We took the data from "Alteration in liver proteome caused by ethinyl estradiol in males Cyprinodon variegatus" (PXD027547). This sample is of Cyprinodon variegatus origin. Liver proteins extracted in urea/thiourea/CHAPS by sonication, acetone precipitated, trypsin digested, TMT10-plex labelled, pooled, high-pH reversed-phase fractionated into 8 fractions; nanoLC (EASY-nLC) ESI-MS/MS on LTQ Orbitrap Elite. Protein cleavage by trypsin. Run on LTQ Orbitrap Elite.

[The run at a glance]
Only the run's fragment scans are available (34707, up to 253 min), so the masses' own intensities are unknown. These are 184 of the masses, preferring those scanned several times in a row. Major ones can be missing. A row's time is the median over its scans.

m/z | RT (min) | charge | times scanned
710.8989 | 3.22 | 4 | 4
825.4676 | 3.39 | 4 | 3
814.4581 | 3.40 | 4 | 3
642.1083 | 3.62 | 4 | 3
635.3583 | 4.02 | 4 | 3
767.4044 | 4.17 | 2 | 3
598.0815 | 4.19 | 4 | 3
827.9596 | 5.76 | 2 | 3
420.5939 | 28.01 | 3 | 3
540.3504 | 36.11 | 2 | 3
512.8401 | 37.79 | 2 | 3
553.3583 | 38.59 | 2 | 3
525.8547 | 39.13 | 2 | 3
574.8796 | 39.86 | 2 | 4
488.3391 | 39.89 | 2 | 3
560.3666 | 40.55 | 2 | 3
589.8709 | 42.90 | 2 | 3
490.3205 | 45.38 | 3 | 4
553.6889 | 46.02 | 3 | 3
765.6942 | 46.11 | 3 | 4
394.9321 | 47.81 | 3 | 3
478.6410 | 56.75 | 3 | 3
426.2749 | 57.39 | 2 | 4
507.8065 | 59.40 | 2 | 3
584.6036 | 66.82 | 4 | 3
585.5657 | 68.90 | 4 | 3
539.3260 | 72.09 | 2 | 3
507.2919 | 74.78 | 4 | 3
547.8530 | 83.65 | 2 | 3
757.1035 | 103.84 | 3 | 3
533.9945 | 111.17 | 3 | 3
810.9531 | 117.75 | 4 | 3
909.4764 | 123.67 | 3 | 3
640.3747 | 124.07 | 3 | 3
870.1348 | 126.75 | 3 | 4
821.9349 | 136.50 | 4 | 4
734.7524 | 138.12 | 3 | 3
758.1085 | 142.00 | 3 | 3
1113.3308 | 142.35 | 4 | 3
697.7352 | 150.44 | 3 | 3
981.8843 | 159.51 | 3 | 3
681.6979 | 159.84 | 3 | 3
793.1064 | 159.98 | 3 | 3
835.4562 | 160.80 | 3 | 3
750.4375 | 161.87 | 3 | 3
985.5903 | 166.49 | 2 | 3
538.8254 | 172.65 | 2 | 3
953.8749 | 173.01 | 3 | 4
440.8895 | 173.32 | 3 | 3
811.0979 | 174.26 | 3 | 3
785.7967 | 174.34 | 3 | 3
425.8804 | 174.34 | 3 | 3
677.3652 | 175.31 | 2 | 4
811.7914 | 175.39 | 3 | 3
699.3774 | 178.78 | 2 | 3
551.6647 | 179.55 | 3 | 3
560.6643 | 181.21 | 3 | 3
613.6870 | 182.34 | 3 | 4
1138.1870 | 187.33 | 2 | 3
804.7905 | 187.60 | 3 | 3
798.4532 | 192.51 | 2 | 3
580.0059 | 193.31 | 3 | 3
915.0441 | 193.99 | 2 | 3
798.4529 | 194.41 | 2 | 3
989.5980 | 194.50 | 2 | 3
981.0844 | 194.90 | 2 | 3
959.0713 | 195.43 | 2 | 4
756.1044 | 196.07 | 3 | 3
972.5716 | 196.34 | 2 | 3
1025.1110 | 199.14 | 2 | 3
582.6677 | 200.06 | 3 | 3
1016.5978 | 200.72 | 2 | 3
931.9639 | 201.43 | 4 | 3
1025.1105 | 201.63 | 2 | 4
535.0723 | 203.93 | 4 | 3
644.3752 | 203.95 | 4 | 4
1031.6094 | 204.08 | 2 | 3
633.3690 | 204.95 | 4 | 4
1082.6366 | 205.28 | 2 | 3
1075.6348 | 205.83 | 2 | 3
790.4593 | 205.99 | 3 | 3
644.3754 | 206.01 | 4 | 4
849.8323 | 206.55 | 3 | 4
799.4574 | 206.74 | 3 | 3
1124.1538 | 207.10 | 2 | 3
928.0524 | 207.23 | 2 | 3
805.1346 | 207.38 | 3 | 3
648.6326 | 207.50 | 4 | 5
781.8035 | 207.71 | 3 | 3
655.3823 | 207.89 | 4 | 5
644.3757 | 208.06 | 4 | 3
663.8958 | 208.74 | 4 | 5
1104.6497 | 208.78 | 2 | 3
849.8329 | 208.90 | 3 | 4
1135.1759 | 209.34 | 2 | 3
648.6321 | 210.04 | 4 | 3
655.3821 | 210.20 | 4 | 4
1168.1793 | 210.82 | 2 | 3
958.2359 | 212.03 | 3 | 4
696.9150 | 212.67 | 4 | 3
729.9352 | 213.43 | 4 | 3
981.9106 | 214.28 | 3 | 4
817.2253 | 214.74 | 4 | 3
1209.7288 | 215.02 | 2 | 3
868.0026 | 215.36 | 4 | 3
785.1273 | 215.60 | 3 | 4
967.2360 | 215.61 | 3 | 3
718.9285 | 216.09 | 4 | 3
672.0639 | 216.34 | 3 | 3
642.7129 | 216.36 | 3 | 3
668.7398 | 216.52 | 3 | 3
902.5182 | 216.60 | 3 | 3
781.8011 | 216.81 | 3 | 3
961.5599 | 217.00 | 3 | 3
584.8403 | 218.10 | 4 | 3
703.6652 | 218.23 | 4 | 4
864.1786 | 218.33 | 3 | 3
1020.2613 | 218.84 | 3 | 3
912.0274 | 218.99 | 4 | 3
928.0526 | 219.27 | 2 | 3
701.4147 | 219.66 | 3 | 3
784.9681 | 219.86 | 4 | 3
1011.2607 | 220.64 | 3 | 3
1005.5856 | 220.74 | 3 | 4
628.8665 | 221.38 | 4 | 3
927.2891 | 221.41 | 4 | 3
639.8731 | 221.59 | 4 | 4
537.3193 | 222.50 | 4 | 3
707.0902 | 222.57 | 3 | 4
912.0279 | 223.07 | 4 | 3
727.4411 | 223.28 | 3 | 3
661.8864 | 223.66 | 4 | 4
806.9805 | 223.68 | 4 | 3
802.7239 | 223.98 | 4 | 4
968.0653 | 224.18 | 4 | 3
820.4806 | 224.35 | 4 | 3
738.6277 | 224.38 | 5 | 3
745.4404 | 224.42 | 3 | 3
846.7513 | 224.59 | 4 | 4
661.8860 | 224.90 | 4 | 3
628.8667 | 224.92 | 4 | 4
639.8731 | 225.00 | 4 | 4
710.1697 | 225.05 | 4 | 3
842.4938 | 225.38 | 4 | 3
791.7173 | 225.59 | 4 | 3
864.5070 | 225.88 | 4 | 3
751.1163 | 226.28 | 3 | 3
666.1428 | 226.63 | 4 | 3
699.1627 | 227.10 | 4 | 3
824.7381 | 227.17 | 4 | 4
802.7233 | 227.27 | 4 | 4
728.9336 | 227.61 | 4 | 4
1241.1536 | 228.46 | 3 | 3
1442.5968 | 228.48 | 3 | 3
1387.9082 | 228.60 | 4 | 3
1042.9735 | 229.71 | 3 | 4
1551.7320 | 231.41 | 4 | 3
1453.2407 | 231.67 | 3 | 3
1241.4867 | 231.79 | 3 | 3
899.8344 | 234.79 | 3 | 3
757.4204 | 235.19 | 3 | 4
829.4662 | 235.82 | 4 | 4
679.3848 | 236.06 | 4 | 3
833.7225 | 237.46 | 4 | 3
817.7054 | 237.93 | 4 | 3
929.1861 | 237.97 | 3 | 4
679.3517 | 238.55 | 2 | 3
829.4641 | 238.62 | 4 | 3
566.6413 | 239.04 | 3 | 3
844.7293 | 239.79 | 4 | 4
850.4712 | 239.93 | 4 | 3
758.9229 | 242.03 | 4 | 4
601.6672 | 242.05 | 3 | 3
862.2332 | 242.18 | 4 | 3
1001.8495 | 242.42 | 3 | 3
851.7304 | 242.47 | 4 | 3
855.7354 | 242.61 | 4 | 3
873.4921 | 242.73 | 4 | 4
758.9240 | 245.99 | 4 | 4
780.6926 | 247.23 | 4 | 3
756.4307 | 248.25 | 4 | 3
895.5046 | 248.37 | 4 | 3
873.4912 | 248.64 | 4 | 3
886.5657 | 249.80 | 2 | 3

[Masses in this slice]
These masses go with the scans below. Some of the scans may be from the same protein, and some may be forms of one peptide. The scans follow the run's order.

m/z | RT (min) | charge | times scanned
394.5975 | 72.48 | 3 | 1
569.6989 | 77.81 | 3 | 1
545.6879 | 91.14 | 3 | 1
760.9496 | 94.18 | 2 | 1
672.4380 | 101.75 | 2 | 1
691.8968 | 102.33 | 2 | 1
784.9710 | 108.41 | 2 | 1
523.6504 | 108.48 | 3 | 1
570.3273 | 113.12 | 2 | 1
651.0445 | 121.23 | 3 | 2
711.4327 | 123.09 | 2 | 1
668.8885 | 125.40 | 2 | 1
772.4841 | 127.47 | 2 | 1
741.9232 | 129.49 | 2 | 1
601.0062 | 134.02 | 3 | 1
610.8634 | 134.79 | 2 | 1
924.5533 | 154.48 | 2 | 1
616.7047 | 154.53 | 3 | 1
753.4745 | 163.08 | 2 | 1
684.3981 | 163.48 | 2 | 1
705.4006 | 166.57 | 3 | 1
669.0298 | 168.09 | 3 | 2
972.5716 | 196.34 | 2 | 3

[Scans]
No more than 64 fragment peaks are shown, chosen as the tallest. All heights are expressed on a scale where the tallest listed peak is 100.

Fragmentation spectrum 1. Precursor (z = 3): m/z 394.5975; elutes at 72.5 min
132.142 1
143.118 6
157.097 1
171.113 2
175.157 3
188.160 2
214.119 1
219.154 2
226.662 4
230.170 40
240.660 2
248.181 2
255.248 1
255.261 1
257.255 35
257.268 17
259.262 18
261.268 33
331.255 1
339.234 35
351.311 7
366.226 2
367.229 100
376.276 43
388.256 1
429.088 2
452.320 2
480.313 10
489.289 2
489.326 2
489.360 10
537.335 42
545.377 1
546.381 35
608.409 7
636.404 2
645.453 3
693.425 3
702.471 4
Peak identities: {"y1+ +K[TMT6plex]": 376.276, "y2+ +I": 489.360, "y3+ +G": 546.381, "y5+ +VG": 702.471, "b2+ +GL": 171.113, "b5+ +VLP": 480.313, "b7+ +VG": 636.404, "b8+ +G": 693.425, "a2+": 143.118, "a5+": 452.320, "a7+": 608.409, "int. VGG": 214.119, "tag ion": 230.170}
ID: GLVLPVGGIK[TMT6plex] - 95%
Source protein: Lon protease homolog 2, peroxisomal (LONP2, A0A3Q2CSV1)

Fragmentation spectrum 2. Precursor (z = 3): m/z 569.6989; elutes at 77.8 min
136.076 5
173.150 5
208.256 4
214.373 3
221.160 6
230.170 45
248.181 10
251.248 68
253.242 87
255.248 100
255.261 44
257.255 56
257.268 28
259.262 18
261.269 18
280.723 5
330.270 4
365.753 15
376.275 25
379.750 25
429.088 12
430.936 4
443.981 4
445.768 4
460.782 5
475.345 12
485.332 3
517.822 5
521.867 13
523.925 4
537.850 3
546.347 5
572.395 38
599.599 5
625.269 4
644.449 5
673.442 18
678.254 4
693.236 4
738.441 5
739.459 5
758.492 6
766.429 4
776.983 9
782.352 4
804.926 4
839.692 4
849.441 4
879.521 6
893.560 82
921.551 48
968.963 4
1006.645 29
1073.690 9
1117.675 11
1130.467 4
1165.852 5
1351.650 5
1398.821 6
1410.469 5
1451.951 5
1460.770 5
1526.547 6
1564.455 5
Peak identities: {"y1+ +K[TMT6plex]": 376.275, "y2+ +V": 475.345, "y3+ +P": 572.395, "y4+ +T": 673.442, "b2+ +[TMT6plex]-K[TMT6plex]G": 644.449, "b3+ +N": 758.492, "b3++": 379.750, "b4+ +Y": 921.551, "b5++ +I": 517.822, "b6-H2O+": 1117.675, "a4+": 893.560, "immonium Y": 136.076, "tag ion": 230.170}
ID: [TMT6plex]-K[TMT6plex]GNYITPVK[TMT6plex] - 99%
Source protein: Pro-cathepsin H (A0A3Q2EBH0)

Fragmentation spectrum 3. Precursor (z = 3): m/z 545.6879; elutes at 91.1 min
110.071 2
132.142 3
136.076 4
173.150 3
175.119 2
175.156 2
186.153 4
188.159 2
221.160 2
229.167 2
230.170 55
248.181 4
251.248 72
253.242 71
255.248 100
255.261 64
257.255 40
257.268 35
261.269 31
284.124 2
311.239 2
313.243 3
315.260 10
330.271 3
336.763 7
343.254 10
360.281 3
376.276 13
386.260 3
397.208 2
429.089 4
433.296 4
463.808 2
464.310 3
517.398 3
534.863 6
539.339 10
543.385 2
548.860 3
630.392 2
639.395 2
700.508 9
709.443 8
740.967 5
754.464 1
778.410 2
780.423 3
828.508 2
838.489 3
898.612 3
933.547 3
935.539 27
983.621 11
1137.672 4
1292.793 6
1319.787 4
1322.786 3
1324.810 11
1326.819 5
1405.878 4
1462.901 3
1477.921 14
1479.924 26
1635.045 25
Peak identities: {"y1+ +K[TMT6plex]": 376.276, "y2+ +Y": 539.339, "y4+ +GL": 709.443, "y5+ +E": 838.489, "y6+ +P": 935.539, "y7+ +K[TMT6plex]": 1292.793, "b1+ +[TMT6plex]-L": 343.254, "b2+ +K[TMT6plex]": 700.508, "b4++ +PE": 463.808, "b5+ +G": 983.621, "b6++ +L": 548.860, "b7++ +Y": 630.392, "a1+": 315.260, "prec+": 1635.045, "immonium Y": 136.076, "tag ion": 230.170}
ID: [TMT6plex]-LK[TMT6plex]PEGLYK[TMT6plex] - 99%
Source protein: Inosine triphosphate pyrophosphatase (ITPA, A0A3Q2CCM0)

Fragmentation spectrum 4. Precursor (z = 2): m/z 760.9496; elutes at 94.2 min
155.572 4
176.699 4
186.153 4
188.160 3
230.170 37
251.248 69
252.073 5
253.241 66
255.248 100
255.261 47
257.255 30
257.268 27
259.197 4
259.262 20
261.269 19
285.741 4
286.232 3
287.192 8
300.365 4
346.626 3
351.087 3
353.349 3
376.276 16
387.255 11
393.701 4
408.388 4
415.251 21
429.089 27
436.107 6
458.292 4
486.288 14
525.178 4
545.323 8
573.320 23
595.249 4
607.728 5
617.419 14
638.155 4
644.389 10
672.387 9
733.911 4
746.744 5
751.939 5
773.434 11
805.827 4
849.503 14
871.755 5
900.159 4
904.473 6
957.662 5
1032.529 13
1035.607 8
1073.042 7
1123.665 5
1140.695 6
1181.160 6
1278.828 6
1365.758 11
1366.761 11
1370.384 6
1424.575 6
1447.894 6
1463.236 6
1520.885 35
Peak identities: {"y1+ +K[TMT6plex]": 376.276, "y4+ +GAL": 617.419, "y6+ +TM": 849.503, "y8+ +SV": 1035.607, "b1+ +[TMT6plex]-G": 287.192, "b2+ +Q": 415.251, "b3+ +A": 486.288, "b4+ +S": 573.320, "b5+ +V": 672.387, "b6+ +T": 773.434, "b7+ +M": 904.473, "b9+ +GA": 1032.529, "a1+": 259.197, "a2+": 387.255, "a3+": 458.292, "a4+": 545.323, "a5+": 644.389, "prec-H2O++": 751.939, "prec+": 1520.885, "tag ion": 230.170}
ID: [TMT6plex]-GQASVTMGALK[TMT6plex] - 99%
Source protein: Uncharacterized protein (A0A3Q2DJ56)

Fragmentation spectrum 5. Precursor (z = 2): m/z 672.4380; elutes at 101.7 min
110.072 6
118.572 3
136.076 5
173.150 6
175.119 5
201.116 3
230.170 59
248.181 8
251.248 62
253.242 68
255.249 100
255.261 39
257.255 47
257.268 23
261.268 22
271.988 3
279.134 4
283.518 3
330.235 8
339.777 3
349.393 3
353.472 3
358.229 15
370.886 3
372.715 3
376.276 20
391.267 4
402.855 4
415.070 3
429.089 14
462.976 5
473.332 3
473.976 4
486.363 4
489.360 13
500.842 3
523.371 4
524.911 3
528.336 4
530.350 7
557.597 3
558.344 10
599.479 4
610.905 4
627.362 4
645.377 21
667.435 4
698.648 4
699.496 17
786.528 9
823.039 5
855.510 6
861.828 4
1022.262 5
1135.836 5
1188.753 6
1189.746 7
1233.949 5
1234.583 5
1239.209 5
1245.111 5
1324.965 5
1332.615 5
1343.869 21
Peak identities: {"y1+ +K[TMT6plex]": 376.276, "y2+ +I": 489.360, "y4+ +PI": 699.496, "y5+ +S": 786.528, "b1+ +[TMT6plex]-Q": 358.229, "b3+ +SL": 558.344, "b4+ +S": 645.377, "b6+ +PI": 855.510, "b4-H2O+": 627.362, "a1+": 330.235, "a3+": 530.350, "prec+": 1343.869, "tag ion": 230.170}
ID: [TMT6plex]-QSLSPIIK[TMT6plex] - 60%
Source protein: Rho guanine nucleotide exchange factor (GEF) 1 (A0A3Q2D1S0), if the peptide is right

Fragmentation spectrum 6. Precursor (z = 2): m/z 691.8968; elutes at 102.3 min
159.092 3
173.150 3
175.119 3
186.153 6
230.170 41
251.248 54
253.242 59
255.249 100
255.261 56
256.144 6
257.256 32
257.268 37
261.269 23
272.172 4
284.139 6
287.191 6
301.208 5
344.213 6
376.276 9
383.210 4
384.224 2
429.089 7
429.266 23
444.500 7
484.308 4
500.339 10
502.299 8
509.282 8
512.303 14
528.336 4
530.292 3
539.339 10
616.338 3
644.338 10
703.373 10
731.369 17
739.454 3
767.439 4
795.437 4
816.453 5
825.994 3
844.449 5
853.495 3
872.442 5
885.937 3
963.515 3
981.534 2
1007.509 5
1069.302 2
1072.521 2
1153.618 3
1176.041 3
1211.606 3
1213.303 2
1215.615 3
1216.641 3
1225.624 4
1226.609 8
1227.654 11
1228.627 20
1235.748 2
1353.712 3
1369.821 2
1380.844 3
Peak identities: {"y1+ +K[TMT6plex]": 376.276, "y2+ +Y": 539.339, "y4+ +SI": 739.454, "y5+ +N": 853.495, "b1+ +[TMT6plex]-G": 287.191, "b2+ +G": 344.213, "b3+ +W": 530.292, "b4+ +N": 644.338, "b5+ +S": 731.369, "b6+ +I": 844.449, "b7+ +Y": 1007.509, "a3+": 502.299, "a4+": 616.338, "a5+": 703.373, "a6+": 816.453, "immonium W": 159.092, "tag ion": 230.170}
ID: [TMT6plex]-GGWNSIYK[TMT6plex] - 90%
Source protein: Arylsulfatase H (A0A3Q2DDH5)

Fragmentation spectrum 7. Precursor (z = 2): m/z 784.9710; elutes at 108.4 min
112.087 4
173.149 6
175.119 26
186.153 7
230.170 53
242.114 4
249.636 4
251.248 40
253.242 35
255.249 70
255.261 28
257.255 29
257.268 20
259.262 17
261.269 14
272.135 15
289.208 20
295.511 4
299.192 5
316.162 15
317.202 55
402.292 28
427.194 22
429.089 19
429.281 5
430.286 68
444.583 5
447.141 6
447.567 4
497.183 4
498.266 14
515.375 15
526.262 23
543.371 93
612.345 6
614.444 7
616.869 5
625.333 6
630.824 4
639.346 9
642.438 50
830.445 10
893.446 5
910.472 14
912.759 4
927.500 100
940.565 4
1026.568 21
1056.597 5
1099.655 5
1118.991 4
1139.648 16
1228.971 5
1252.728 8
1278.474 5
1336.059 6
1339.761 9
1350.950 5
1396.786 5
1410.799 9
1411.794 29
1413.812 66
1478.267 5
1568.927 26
Peak identities: {"y1+ +R": 175.119, "y8+": 830.445, "y9+ +P": 927.500, "y10+ +V": 1026.568, "y11+ +L": 1139.648, "y12+ +L": 1252.728, "b1+ +[TMT6plex]-S": 317.202, "b2+ +L": 430.286, "b3+ +L": 543.371, "b4+ +V": 642.438, "b8+": 940.565, "y2-NH3+": 272.135, "y5-NH3+": 612.345, "y9-NH3+": 910.472, "a1+": 289.208, "a2+": 402.292, "a3+": 515.375, "a4+": 614.444, "prec+": 1568.927, "int. PGS": 242.114, "int. PGSGQ": 427.194, "int. PGSGQV": 526.262, "immonium R-NH3": 112.087, "tag ion": 230.170}
ID: [TMT6plex]-SLLVPGSGQVINR - 99%
Source protein: ATP-binding cassette, sub-family D (ALD), member 3a (A0A3Q2CX80)

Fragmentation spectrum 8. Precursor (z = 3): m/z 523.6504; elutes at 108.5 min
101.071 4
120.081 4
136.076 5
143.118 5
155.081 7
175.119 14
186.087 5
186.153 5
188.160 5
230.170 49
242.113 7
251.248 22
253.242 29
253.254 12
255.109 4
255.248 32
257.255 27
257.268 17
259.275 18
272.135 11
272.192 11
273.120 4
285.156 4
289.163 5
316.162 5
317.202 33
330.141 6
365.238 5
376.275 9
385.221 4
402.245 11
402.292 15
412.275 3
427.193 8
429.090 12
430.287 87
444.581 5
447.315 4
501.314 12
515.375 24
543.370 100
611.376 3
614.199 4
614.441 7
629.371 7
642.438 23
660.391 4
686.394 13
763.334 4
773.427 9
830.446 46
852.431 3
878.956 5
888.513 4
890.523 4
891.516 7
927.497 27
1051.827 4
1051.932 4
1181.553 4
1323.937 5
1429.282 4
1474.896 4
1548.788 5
The same neutral mass as scan 7, in a different charge state and at about the same time. The peaks in common include that scan's b1+, b2+, b3+, b4+, y1+, y8+ and y9+.
Peak identities: {"y1+ +R": 175.119, "y2+ +N": 289.163, "y3+ +I": 402.245, "y4+ +V": 501.314, "y5+ +Q": 629.371, "y6+ +G": 686.394, "y7+ +S": 773.427, "y8+ +G": 830.446, "y9+ +P": 927.497, "b1+ +[TMT6plex]-S": 317.202, "b2+ +L": 430.287, "b3+ +L": 543.370, "b4+ +V": 642.438, "y2-NH3+": 272.135, "y3-NH3+": 385.221, "b2-H2O+": 412.275, "a2+": 402.292, "a3+": 515.375, "a4+": 614.441, "int. PG": 155.081, "int. GQ": 186.087, "int. PGS": 242.113, "int. SGQ-H2O": 255.109, "int. SGQ": 273.120, "int. GQV": 285.156, "int. GSGQ": 330.141, "int. PGSGQ": 427.193, "immonium Q": 101.071, "tag ion": 230.170}
ID: [TMT6plex]-SLLVPGSGQVINR - 99%
Source protein: ATP-binding cassette, sub-family D (ALD), member 3a (A0A3Q2CX80)

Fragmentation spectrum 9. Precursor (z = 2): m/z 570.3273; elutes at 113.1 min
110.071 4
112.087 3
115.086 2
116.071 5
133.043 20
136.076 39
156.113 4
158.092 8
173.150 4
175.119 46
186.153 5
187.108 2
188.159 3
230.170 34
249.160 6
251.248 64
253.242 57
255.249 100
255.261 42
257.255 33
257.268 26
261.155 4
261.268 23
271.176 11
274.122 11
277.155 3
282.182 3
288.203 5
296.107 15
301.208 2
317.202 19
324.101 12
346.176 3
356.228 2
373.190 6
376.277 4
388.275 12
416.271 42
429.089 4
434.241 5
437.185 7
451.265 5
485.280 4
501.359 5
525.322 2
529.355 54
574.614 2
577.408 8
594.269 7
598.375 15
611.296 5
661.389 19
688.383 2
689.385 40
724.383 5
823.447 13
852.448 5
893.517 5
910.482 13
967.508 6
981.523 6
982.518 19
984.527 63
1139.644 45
Peak identities: {"y1+ +R": 175.119, "y2+ +L": 288.203, "y3+ +Y": 451.265, "y4+ +C[Carbamidomethyl]": 611.296, "y5+ +L": 724.383, "y6+ +V": 823.447, "b1+ +[TMT6plex]-S": 317.202, "b2+ +V": 416.271, "b3+ +L": 529.355, "b4+ +C[Carbamidomethyl]": 689.385, "b5+ +Y": 852.448, "y1-NH3+": 158.092, "y2-NH3+": 271.176, "y3-NH3+": 434.241, "y4-NH3+": 594.269, "a2+": 388.275, "a3+": 501.359, "a4+": 661.389, "prec+": 1139.644, "int. VLC[Carbamidomethyl]": 373.190, "int. LC[Carbamidomethyl]Y": 437.185, "immonium R-NH3": 112.087, "immonium C(cam)": 133.043, "immonium Y": 136.076, "tag ion": 230.170}
ID: [TMT6plex]-SVLC[Carbamidomethyl]YLR - 99%
Source protein: Prostaglandin E synthase 3 (A0A3Q2D4Z3)

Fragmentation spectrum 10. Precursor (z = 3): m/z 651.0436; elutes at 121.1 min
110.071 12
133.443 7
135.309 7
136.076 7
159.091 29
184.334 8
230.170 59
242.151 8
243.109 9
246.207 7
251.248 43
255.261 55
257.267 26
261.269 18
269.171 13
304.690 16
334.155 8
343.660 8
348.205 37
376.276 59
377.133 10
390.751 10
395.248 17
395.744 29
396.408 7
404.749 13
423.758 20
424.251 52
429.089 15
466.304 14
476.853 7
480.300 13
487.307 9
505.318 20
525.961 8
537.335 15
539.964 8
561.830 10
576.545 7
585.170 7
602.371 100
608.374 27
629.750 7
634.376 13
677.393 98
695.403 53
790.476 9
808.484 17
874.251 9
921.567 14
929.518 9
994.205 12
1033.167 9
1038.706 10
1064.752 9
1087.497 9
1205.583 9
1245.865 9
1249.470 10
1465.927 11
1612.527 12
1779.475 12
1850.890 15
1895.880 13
Peak identities: {"y1+ +K[TMT6plex]": 376.276, "y2+ +E": 505.318, "y3+ +P": 602.371, "b2+ +[TMT6plex]-GH": 424.251, "b3+ +I": 537.335, "b3++": 269.171, "b4+ +A": 608.374, "b4++": 304.690, "b5+ +S": 695.403, "b5++": 348.205, "b6+ +I": 808.484, "b6++": 404.749, "b7+ +L": 921.567, "y2-H2O+": 487.307, "b5-H2O+": 677.393, "b6-H2O+": 790.476, "b6-H2O++": 395.744, "int. LQ": 242.151, "int. QN": 243.109, "immonium H": 110.071, "immonium W": 159.091, "tag ion": 230.170}
ID: [TMT6plex]-GHIASILQNWPEK[TMT6plex] - 99%
Source protein: Malic enzyme (A0A3Q2C6D4)

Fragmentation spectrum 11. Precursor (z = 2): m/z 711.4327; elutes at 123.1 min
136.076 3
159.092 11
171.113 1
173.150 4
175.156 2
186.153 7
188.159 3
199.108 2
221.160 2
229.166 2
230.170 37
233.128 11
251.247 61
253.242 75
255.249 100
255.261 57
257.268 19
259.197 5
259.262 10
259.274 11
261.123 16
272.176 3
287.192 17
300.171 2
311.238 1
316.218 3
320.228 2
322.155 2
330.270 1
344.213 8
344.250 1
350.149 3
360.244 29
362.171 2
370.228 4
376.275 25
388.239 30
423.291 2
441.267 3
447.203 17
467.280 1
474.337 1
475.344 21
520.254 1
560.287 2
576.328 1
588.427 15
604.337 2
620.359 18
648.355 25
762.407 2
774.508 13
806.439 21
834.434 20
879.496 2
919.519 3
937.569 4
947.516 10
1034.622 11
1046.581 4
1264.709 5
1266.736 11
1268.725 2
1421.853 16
Peak identities: {"y1+ +K[TMT6plex]": 376.275, "y2+ +V": 475.344, "y3+ +I": 588.427, "y4+ +W": 774.508, "y5+ +Y": 937.569, "y6+ +P": 1034.622, "b1+ +[TMT6plex]-G": 287.192, "b2+ +T": 388.239, "b4+ +PY": 648.355, "b5+ +W": 834.434, "b6+ +I": 947.516, "b7+ +V": 1046.581, "b2-H2O+": 370.228, "b3-H2O+": 467.280, "a1+": 259.197, "a2+": 360.244, "a4+": 620.359, "a5+": 806.439, "a6+": 919.519, "prec+": 1421.853, "int. TPY": 362.171, "int. PYW": 447.203, "int. PYWI": 560.287, "immonium Y": 136.076, "immonium W": 159.092, "tag ion": 230.170}
ID: [TMT6plex]-GTPYWIVK[TMT6plex] - 99%
Source protein: Pro-cathepsin H (A0A3Q2EBH0)

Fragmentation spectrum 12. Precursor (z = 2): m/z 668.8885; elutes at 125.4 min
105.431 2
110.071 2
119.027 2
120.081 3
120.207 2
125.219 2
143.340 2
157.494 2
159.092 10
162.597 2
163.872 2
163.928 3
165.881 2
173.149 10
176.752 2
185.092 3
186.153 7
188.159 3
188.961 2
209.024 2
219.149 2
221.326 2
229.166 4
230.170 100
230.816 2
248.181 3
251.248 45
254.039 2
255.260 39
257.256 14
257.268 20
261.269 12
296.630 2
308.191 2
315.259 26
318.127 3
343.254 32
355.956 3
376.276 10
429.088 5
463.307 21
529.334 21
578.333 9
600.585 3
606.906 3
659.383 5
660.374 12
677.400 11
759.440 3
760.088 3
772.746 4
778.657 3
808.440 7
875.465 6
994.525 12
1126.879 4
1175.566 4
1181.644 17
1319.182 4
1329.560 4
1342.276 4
Peak identities: {"y1+ +K[TMT6plex]": 376.276, "y2+ +S": 463.307, "y3+ +D": 578.333, "y4+ +V": 677.400, "y5+ +M": 808.440, "y6+ +W": 994.525, "b1+ +[TMT6plex]-I": 343.254, "b2+ +W": 529.334, "b3+ +M": 660.374, "b4+ +V": 759.440, "a1+": 315.259, "immonium W": 159.092, "tag ion": 230.170}
ID: [TMT6plex]-IWMVDSK[TMT6plex] - 99%
Source protein: Malic enzyme (A0A3Q2C6D4)

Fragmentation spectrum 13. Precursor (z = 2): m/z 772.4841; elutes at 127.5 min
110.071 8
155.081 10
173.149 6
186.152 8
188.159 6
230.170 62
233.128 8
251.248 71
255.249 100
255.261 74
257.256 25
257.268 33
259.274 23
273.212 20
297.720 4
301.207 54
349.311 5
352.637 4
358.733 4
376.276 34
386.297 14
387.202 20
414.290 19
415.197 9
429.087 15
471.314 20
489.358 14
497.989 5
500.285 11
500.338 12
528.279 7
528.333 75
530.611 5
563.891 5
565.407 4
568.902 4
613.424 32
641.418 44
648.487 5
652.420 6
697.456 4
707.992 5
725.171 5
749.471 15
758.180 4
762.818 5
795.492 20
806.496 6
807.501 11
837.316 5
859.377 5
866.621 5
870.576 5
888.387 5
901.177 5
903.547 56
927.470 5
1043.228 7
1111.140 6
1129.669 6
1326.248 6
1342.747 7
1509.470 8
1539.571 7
Peak identities: {"y1+ +K[TMT6plex]": 376.276, "y2+ +I": 489.358, "y3+ +Y": 652.420, "y4+ +P": 749.471, "y5+ +G": 806.496, "y6+ +P": 903.547, "b1+ +[TMT6plex]-A": 301.207, "b2+ +L": 414.290, "b3+ +G": 471.314, "b4+ +G": 528.333, "b5+ +L": 641.418, "b7+ +PG": 795.492, "a1+": 273.212, "a2+": 386.297, "a4+": 500.338, "a5+": 613.424, "int. PGPY": 415.197, "int. PGPYI": 528.279, "tag ion": 230.170}
ID: [TMT6plex]-ALGGLPGPYIK[TMT6plex] - 99%
Source protein: Inosine triphosphate pyrophosphatase (ITPA, A0A3Q2CCM0)

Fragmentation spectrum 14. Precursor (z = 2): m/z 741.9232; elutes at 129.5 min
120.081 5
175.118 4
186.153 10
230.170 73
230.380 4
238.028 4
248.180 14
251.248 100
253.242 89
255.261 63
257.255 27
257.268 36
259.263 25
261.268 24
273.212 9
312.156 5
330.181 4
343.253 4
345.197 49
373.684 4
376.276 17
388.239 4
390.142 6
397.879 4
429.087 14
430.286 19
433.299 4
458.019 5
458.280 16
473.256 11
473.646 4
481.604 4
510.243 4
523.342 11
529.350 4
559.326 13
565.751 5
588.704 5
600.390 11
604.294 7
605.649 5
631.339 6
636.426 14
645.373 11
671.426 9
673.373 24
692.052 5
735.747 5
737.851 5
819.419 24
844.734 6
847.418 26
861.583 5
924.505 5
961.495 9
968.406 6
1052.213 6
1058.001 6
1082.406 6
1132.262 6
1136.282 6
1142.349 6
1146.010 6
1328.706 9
Peak identities: no ion series assigned
ID: unknown

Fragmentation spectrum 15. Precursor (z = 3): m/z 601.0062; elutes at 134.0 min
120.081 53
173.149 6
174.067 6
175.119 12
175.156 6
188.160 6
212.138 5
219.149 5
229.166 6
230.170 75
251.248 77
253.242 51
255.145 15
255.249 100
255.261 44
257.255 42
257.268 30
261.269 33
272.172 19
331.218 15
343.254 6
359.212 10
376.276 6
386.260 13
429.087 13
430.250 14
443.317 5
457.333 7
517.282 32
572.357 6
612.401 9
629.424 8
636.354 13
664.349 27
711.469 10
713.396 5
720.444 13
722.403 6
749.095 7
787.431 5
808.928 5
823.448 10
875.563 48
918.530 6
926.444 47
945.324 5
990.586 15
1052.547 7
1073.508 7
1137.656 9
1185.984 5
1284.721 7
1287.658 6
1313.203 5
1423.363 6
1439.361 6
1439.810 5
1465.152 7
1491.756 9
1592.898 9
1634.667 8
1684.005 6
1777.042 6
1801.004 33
Peak identities: {"y1+ +R": 175.119, "y2+ +P": 272.172, "y3+ +K[TMT6plex]": 629.424, "y5+ +FV": 875.563, "y6+ +D": 990.586, "y7+ +F": 1137.656, "y8+ +F": 1284.721, "b1+ +[TMT6plex]-E": 359.212, "b2+ +A": 430.250, "b3+ +S": 517.282, "b4+ +F": 664.349, "b6+ +FD": 926.444, "b7+ +F": 1073.508, "y2-NH3+": 255.145, "y3-NH3+": 612.401, "y4-NH3+": 711.469, "y10-NH3++": 713.396, "a1+": 331.218, "a4+": 636.354, "prec+": 1801.004, "immonium F": 120.081, "tag ion": 230.170}
ID: [TMT6plex]-EASFFDFVK[TMT6plex]PR - 99%
Source protein: O-acyltransferase (A0A3Q2DJZ8)

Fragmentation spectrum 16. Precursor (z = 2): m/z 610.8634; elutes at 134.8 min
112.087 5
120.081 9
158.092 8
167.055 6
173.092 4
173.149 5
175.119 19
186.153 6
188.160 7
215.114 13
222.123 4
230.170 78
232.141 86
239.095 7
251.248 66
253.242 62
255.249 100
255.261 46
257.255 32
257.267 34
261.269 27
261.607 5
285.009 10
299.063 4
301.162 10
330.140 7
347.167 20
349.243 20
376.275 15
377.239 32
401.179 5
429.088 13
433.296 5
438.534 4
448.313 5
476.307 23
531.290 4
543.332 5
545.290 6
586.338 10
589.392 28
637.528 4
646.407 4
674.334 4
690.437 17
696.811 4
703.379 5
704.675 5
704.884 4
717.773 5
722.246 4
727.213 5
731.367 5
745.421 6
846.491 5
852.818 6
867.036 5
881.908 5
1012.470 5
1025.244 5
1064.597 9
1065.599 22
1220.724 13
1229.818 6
Peak identities: {"y1+ +R": 175.119, "y2+ +G": 232.141, "y3+ +N[Deamidated]": 347.167, "y5+ +LA": 531.290, "y7+ +LT": 745.421, "b1+ +[TMT6plex]-F": 377.239, "b2+ +V": 476.307, "b3+ +L": 589.392, "b4+ +T": 690.437, "y1-NH3+": 158.092, "y2-NH3+": 215.114, "y3-NH3+": 330.140, "y4-NH3+": 401.179, "a1+": 349.243, "a2+": 448.313, "prec+": 1220.724, "immonium R-NH3": 112.087, "immonium F": 120.081, "tag ion": 230.170}
ID: [TMT6plex]-FVLTLAN[Deamidated]GR - 99%
Source protein: Dehydrogenase/reductase (SDR family) member 1 (A0A3Q2CI36)

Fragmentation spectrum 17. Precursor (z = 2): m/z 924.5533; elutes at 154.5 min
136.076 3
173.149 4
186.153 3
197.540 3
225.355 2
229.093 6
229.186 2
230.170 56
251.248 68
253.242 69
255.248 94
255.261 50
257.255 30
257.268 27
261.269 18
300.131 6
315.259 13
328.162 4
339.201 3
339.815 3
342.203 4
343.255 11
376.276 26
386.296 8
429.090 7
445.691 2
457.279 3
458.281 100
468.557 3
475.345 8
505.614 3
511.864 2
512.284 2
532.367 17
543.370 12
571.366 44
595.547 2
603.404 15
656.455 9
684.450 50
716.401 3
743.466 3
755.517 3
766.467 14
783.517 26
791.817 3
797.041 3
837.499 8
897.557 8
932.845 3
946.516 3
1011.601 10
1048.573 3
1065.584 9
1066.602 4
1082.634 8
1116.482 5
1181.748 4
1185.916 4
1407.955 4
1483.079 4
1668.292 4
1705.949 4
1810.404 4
Peak identities: {"y1+ +K[TMT6plex]": 376.276, "y2+ +V": 475.345, "y3+ +G": 532.367, "y4+ +A": 603.404, "y5+ +Y": 766.467, "y6+ +A": 837.499, "y8+ +NN": 1065.584, "b1+ +[TMT6plex]-L": 343.255, "b2+ +D": 458.281, "b3+ +I": 571.366, "b4+ +L": 684.450, "b5+ +V": 783.517, "b6+ +N": 897.557, "b7+ +N": 1011.601, "b8+ +A": 1082.634, "y8-NH3+": 1048.573, "a1+": 315.259, "a3+": 543.370, "a4+": 656.455, "int. NN": 229.093, "int. NNA": 300.131, "int. VNN": 328.162, "int. DIL": 342.203, "immonium Y": 136.076, "tag ion": 230.170}
ID: [TMT6plex]-LDILVNNAYAGVK[TMT6plex] - 99%
Source protein: Dehydrogenase/reductase (SDR family) member 1 (A0A3Q2CI36)

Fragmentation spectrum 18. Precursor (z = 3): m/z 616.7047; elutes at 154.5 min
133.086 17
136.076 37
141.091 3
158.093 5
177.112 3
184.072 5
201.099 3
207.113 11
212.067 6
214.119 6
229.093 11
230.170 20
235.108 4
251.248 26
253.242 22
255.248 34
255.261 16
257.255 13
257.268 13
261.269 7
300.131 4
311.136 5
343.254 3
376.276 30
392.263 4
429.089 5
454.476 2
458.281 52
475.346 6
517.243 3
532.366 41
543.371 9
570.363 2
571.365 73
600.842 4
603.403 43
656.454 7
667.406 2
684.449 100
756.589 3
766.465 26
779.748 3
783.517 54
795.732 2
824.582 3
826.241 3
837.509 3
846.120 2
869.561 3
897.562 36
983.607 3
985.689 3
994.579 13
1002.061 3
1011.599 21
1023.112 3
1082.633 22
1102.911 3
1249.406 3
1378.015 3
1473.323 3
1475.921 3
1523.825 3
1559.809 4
Same neutral mass as scan 17, in a different charge state and at about the same time. Shared peaks include that scan's b7+, b8+, y1+, y2+, y3+, y4+, y5+ and y6+.
Peak identities: {"y1+ +K[TMT6plex]": 376.276, "y2+ +V": 475.346, "y3+ +G": 532.366, "y4+ +A": 603.403, "y5+ +Y": 766.465, "y6+ +A": 837.509, "b1+ +[TMT6plex]-L": 343.254, "b2+ +D": 458.281, "b3+ +I": 571.365, "b4+ +L": 684.449, "b5+ +V": 783.517, "b6+ +N": 897.562, "b7+ +N": 1011.599, "b8+ +A": 1082.633, "b7-NH3+": 994.579, "a3+": 543.371, "a4+": 656.454, "a6+": 869.561, "a7+": 983.607, "int. NN-CO": 201.099, "int. AY-CO": 207.113, "int. VN": 214.119, "int. NN": 229.093, "int. AY": 235.108, "int. NNA": 300.131, "immonium Y": 136.076, "tag ion": 230.170}
ID: [TMT6plex]-LDILVNNAYAGVK[TMT6plex] - 99%
Source protein: Dehydrogenase/reductase (SDR family) member 1 (A0A3Q2CI36)

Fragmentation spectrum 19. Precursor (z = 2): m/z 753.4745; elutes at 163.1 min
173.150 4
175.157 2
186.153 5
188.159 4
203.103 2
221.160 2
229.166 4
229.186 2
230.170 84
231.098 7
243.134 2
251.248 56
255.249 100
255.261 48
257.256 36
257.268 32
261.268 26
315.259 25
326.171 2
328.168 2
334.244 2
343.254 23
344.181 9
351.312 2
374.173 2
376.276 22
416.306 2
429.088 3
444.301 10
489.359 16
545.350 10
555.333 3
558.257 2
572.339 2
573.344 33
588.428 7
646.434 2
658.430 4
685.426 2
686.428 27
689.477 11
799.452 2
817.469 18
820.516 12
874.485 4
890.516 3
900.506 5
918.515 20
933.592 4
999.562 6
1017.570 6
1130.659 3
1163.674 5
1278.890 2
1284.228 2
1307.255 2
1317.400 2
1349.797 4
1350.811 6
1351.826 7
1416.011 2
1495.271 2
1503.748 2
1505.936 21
Peak identities: {"y1+ +K[TMT6plex]": 376.276, "y2+ +L": 489.359, "y3+ +V": 588.428, "y4+ +T": 689.477, "y5+ +M": 820.516, "y6+ +L": 933.592, "b1+ +[TMT6plex]-I": 343.254, "b2+ +T": 444.301, "b3+ +E": 573.344, "b4+ +L": 686.428, "b5+ +M": 817.469, "b6+ +T": 918.515, "b8+ +VL": 1130.659, "b3-H2O+": 555.333, "b5-H2O+": 799.452, "b6-H2O+": 900.506, "a1+": 315.259, "a2+": 416.306, "a3+": 545.350, "a4+": 658.430, "a6+": 890.516, "prec+": 1505.936, "int. TEL-H2O": 326.171, "int. TEL": 344.181, "int. ELM": 374.173, "tag ion": 230.170}
ID: [TMT6plex]-ITELMTVLK[TMT6plex] - 99%
Source protein: ATP-binding cassette, sub-family D (ALD), member 3a (A0A3Q2CX80)

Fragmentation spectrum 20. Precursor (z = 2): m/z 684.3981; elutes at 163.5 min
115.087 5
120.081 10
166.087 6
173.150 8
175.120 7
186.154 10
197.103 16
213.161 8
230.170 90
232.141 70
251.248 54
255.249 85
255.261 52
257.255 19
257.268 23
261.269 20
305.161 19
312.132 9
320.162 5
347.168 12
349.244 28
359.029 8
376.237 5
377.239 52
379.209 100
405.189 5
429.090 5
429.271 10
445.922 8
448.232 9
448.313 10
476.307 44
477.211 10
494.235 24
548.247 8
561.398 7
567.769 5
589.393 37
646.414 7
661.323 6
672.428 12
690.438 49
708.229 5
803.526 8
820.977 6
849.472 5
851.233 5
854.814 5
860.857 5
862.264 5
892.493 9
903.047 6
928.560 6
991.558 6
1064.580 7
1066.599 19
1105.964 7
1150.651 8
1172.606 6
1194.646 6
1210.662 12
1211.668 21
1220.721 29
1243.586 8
Compared with scan 16, this peptide measures about 147.07 Da heavier. Shared peaks include that scan's b1+, b2+, b3+ and b4+. Moved by the same mass: that scan's y2+ to 379.209 (y3+ here), y3+ to 494.235 (y4+ here), y7+ to 892.493 (y8+ here).
Peak identities: {"y1+ +F": 166.087, "y3+ +GR": 379.209, "y4+ +N[Deamidated]": 494.235, "y8+": 892.493, "y9+ +V": 991.558, "b1+ +[TMT6plex]-F": 377.239, "b2+ +V": 476.307, "b3+ +L": 589.393, "b4+ +T": 690.438, "b5+ +L": 803.526, "y2-NH3+": 305.161, "y4-NH3+": 477.211, "y5-NH3+": 548.247, "y6-NH3+": 661.323, "b4-H2O+": 672.428, "a1+": 349.244, "a2+": 448.313, "a3+": 561.398, "immonium F": 120.081, "tag ion": 230.170}
ID: [TMT6plex]-FVLTLAN[Deamidated]GRF - 99%
Source protein: Dehydrogenase/reductase (SDR family) member 1 (A0A3Q2CI36)

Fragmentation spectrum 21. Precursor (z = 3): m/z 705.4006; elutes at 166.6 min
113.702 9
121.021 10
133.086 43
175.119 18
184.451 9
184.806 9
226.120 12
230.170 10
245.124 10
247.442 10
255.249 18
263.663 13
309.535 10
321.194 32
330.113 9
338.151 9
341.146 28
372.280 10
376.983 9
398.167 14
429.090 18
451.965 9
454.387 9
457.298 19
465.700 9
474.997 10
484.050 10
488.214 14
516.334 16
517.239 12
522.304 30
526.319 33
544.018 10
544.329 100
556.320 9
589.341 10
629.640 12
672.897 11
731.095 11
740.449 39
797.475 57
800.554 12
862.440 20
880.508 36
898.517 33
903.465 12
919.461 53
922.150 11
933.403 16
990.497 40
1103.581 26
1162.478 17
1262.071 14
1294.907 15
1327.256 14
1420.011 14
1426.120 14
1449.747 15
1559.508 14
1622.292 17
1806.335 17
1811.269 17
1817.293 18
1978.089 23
Peak identities: {"y1+ +R": 175.119, "y4+ +FIS": 522.304, "y7+ +PQD": 862.440, "y8+ +G": 919.461, "y9+ +A": 990.497, "y10+ +L": 1103.581, "b3+ +[TMT6plex]-GLG": 457.298, "b4+ +S": 544.329, "b6+ +PV": 740.449, "b7+ +G": 797.475, "b8+ +T": 898.517, "y2-NH3+": 245.124, "b4-H2O+": 526.319, "b8-H2O+": 880.508, "a2+": 372.280, "a4+": 516.334, "int. PQ": 226.120, "int. PQD": 341.146, "int. GPQD": 398.167, "int. PQDF": 488.214, "tag ion": 230.170}
ID: [TMT6plex]-GLGSPVGTLLAGPQDFISR - 99%
Source protein: Threonine aldolase 1 (A0A3Q2DHE5)

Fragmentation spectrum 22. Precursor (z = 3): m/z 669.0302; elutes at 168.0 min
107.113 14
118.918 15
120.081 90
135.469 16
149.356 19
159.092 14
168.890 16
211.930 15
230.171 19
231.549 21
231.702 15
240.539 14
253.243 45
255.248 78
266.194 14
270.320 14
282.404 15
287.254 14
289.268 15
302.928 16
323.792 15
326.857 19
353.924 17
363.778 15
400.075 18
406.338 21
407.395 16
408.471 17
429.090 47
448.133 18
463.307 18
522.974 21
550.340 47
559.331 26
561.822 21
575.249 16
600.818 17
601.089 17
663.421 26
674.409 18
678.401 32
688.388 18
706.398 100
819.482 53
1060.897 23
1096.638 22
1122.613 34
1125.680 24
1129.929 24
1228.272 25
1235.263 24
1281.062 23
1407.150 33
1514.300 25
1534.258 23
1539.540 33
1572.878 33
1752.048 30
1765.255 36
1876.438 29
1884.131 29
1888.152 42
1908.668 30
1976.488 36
Peak identities: {"y2+ +SK[TMT6plex]": 463.307, "y3+ +S": 550.340, "y4+ +L": 663.421, "b3+ +[TMT6plex]-LES": 559.331, "b4+ +F": 706.398, "b5+ +L": 819.482, "b4-H2O+": 688.388, "a4+": 678.401, "immonium F": 120.081, "tag ion": 230.171}
ID: [TMT6plex]-LESFLFSC[Carbamidomethyl]ELSSK[TMT6plex] - 99%
Source protein: Nucleophosmin/nucleoplasmin, 3 (A0A3Q2CBG9)

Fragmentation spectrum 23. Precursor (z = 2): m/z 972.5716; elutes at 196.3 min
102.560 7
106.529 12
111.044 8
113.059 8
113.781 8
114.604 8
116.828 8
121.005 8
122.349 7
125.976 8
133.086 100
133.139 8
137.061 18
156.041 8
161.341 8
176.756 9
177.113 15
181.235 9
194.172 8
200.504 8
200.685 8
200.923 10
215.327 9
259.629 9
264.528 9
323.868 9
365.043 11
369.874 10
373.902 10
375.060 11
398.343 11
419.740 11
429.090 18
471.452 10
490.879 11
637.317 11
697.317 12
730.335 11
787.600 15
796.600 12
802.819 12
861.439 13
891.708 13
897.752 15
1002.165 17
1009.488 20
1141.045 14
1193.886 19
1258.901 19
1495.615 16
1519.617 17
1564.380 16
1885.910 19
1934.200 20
Peak identities: no ion series assigned
ID: unassigned

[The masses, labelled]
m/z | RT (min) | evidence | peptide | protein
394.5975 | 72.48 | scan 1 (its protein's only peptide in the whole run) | GLVLPVGGIK[TMT6plex] | LONP2 (rests on one peptide)
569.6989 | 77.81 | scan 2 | [TMT6plex]-K[TMT6plex]GNYITPVK[TMT6plex] | Pro-cathepsin H (A0A3Q2EBH0)
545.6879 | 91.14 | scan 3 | [TMT6plex]-LK[TMT6plex]PEGLYK[TMT6plex] | ITPA
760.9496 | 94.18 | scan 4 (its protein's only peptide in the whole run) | [TMT6plex]-GQASVTMGALK[TMT6plex] | Uncharacterized protein (A0A3Q2DJ56) (rests on one peptide)
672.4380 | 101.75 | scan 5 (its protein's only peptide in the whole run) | [TMT6plex]-QSLSPIIK[TMT6plex] (uncertain) | Rho guanine nucleotide exchange factor (GEF) 1 (A0A3Q2D1S0), if the peptide is right (rests on one peptide)
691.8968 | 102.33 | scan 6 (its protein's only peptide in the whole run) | [TMT6plex]-GGWNSIYK[TMT6plex] | Arylsulfatase H (A0A3Q2DDH5) (rests on one peptide)
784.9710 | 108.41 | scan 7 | [TMT6plex]-SLLVPGSGQVINR | ATP-binding cassette, sub-family D (ALD), member 3a (A0A3Q2CX80)
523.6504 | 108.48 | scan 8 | [TMT6plex]-SLLVPGSGQVINR | ATP-binding cassette, sub-family D (ALD), member 3a (A0A3Q2CX80)
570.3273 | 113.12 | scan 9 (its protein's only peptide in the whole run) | [TMT6plex]-SVLC[Carbamidomethyl]YLR | Prostaglandin E synthase 3 (A0A3Q2D4Z3) (rests on one peptide)
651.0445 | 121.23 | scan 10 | [TMT6plex]-GHIASILQNWPEK[TMT6plex] | Malic enzyme (A0A3Q2C6D4)
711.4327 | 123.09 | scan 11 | [TMT6plex]-GTPYWIVK[TMT6plex] | Pro-cathepsin H (A0A3Q2EBH0)
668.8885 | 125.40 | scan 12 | [TMT6plex]-IWMVDSK[TMT6plex] | Malic enzyme (A0A3Q2C6D4)
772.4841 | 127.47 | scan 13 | [TMT6plex]-ALGGLPGPYIK[TMT6plex] | ITPA
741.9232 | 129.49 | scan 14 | unknown | -
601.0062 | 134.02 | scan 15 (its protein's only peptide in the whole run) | [TMT6plex]-EASFFDFVK[TMT6plex]PR | O-acyltransferase (A0A3Q2DJZ8) (rests on one peptide)
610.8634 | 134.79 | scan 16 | [TMT6plex]-FVLTLAN[Deamidated]GR | Dehydrogenase/reductase (SDR family) member 1 (A0A3Q2CI36)
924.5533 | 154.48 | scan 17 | [TMT6plex]-LDILVNNAYAGVK[TMT6plex] | Dehydrogenase/reductase (SDR family) member 1 (A0A3Q2CI36)
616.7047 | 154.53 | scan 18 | [TMT6plex]-LDILVNNAYAGVK[TMT6plex] | Dehydrogenase/reductase (SDR family) member 1 (A0A3Q2CI36)
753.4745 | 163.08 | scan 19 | [TMT6plex]-ITELMTVLK[TMT6plex] | ATP-binding cassette, sub-family D (ALD), member 3a (A0A3Q2CX80)
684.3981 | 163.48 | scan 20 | [TMT6plex]-FVLTLAN[Deamidated]GRF | Dehydrogenase/reductase (SDR family) member 1 (A0A3Q2CI36)
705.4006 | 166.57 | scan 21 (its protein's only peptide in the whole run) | [TMT6plex]-GLGSPVGTLLAGPQDFISR | Threonine aldolase 1 (A0A3Q2DHE5) (rests on one peptide)
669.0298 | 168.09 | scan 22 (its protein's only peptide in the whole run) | [TMT6plex]-LESFLFSC[Carbamidomethyl]ELSSK[TMT6plex] | Nucleophosmin/nucleoplasmin, 3 (A0A3Q2CBG9) (rests on one peptide)
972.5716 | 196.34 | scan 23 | unknown | -

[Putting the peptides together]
- Scans 2 and 11: 2 peptides of Pro-cathepsin H (A0A3Q2EBH0). These scans cover residues 117-125 and 285-292 of its 325 residues.
- Scans 3 and 13: 2 peptides of Inosine triphosphate pyrophosphatase (ITPA, A0A3Q2CCM0). These scans cover residues 79-89 and 95-102 of its 209 residues.
- Scans 7, 8 and 19: 2 peptides of ATP-binding cassette, sub-family D (ALD), member 3a (A0A3Q2CX80). These scans cover residues 275-283 and 307-319 of its 426 residues.
- Scans 10 and 12: 2 peptides of Malic enzyme (A0A3Q2C6D4). These scans cover residues 148-160 and 348-354 of its 588 residues.
- Scans 16, 17, 18 and 20: 3 peptides of Dehydrogenase/reductase (SDR family) member 1 (A0A3Q2CI36). These scans cover residues 84-96 and 287-296 of its 296 residues.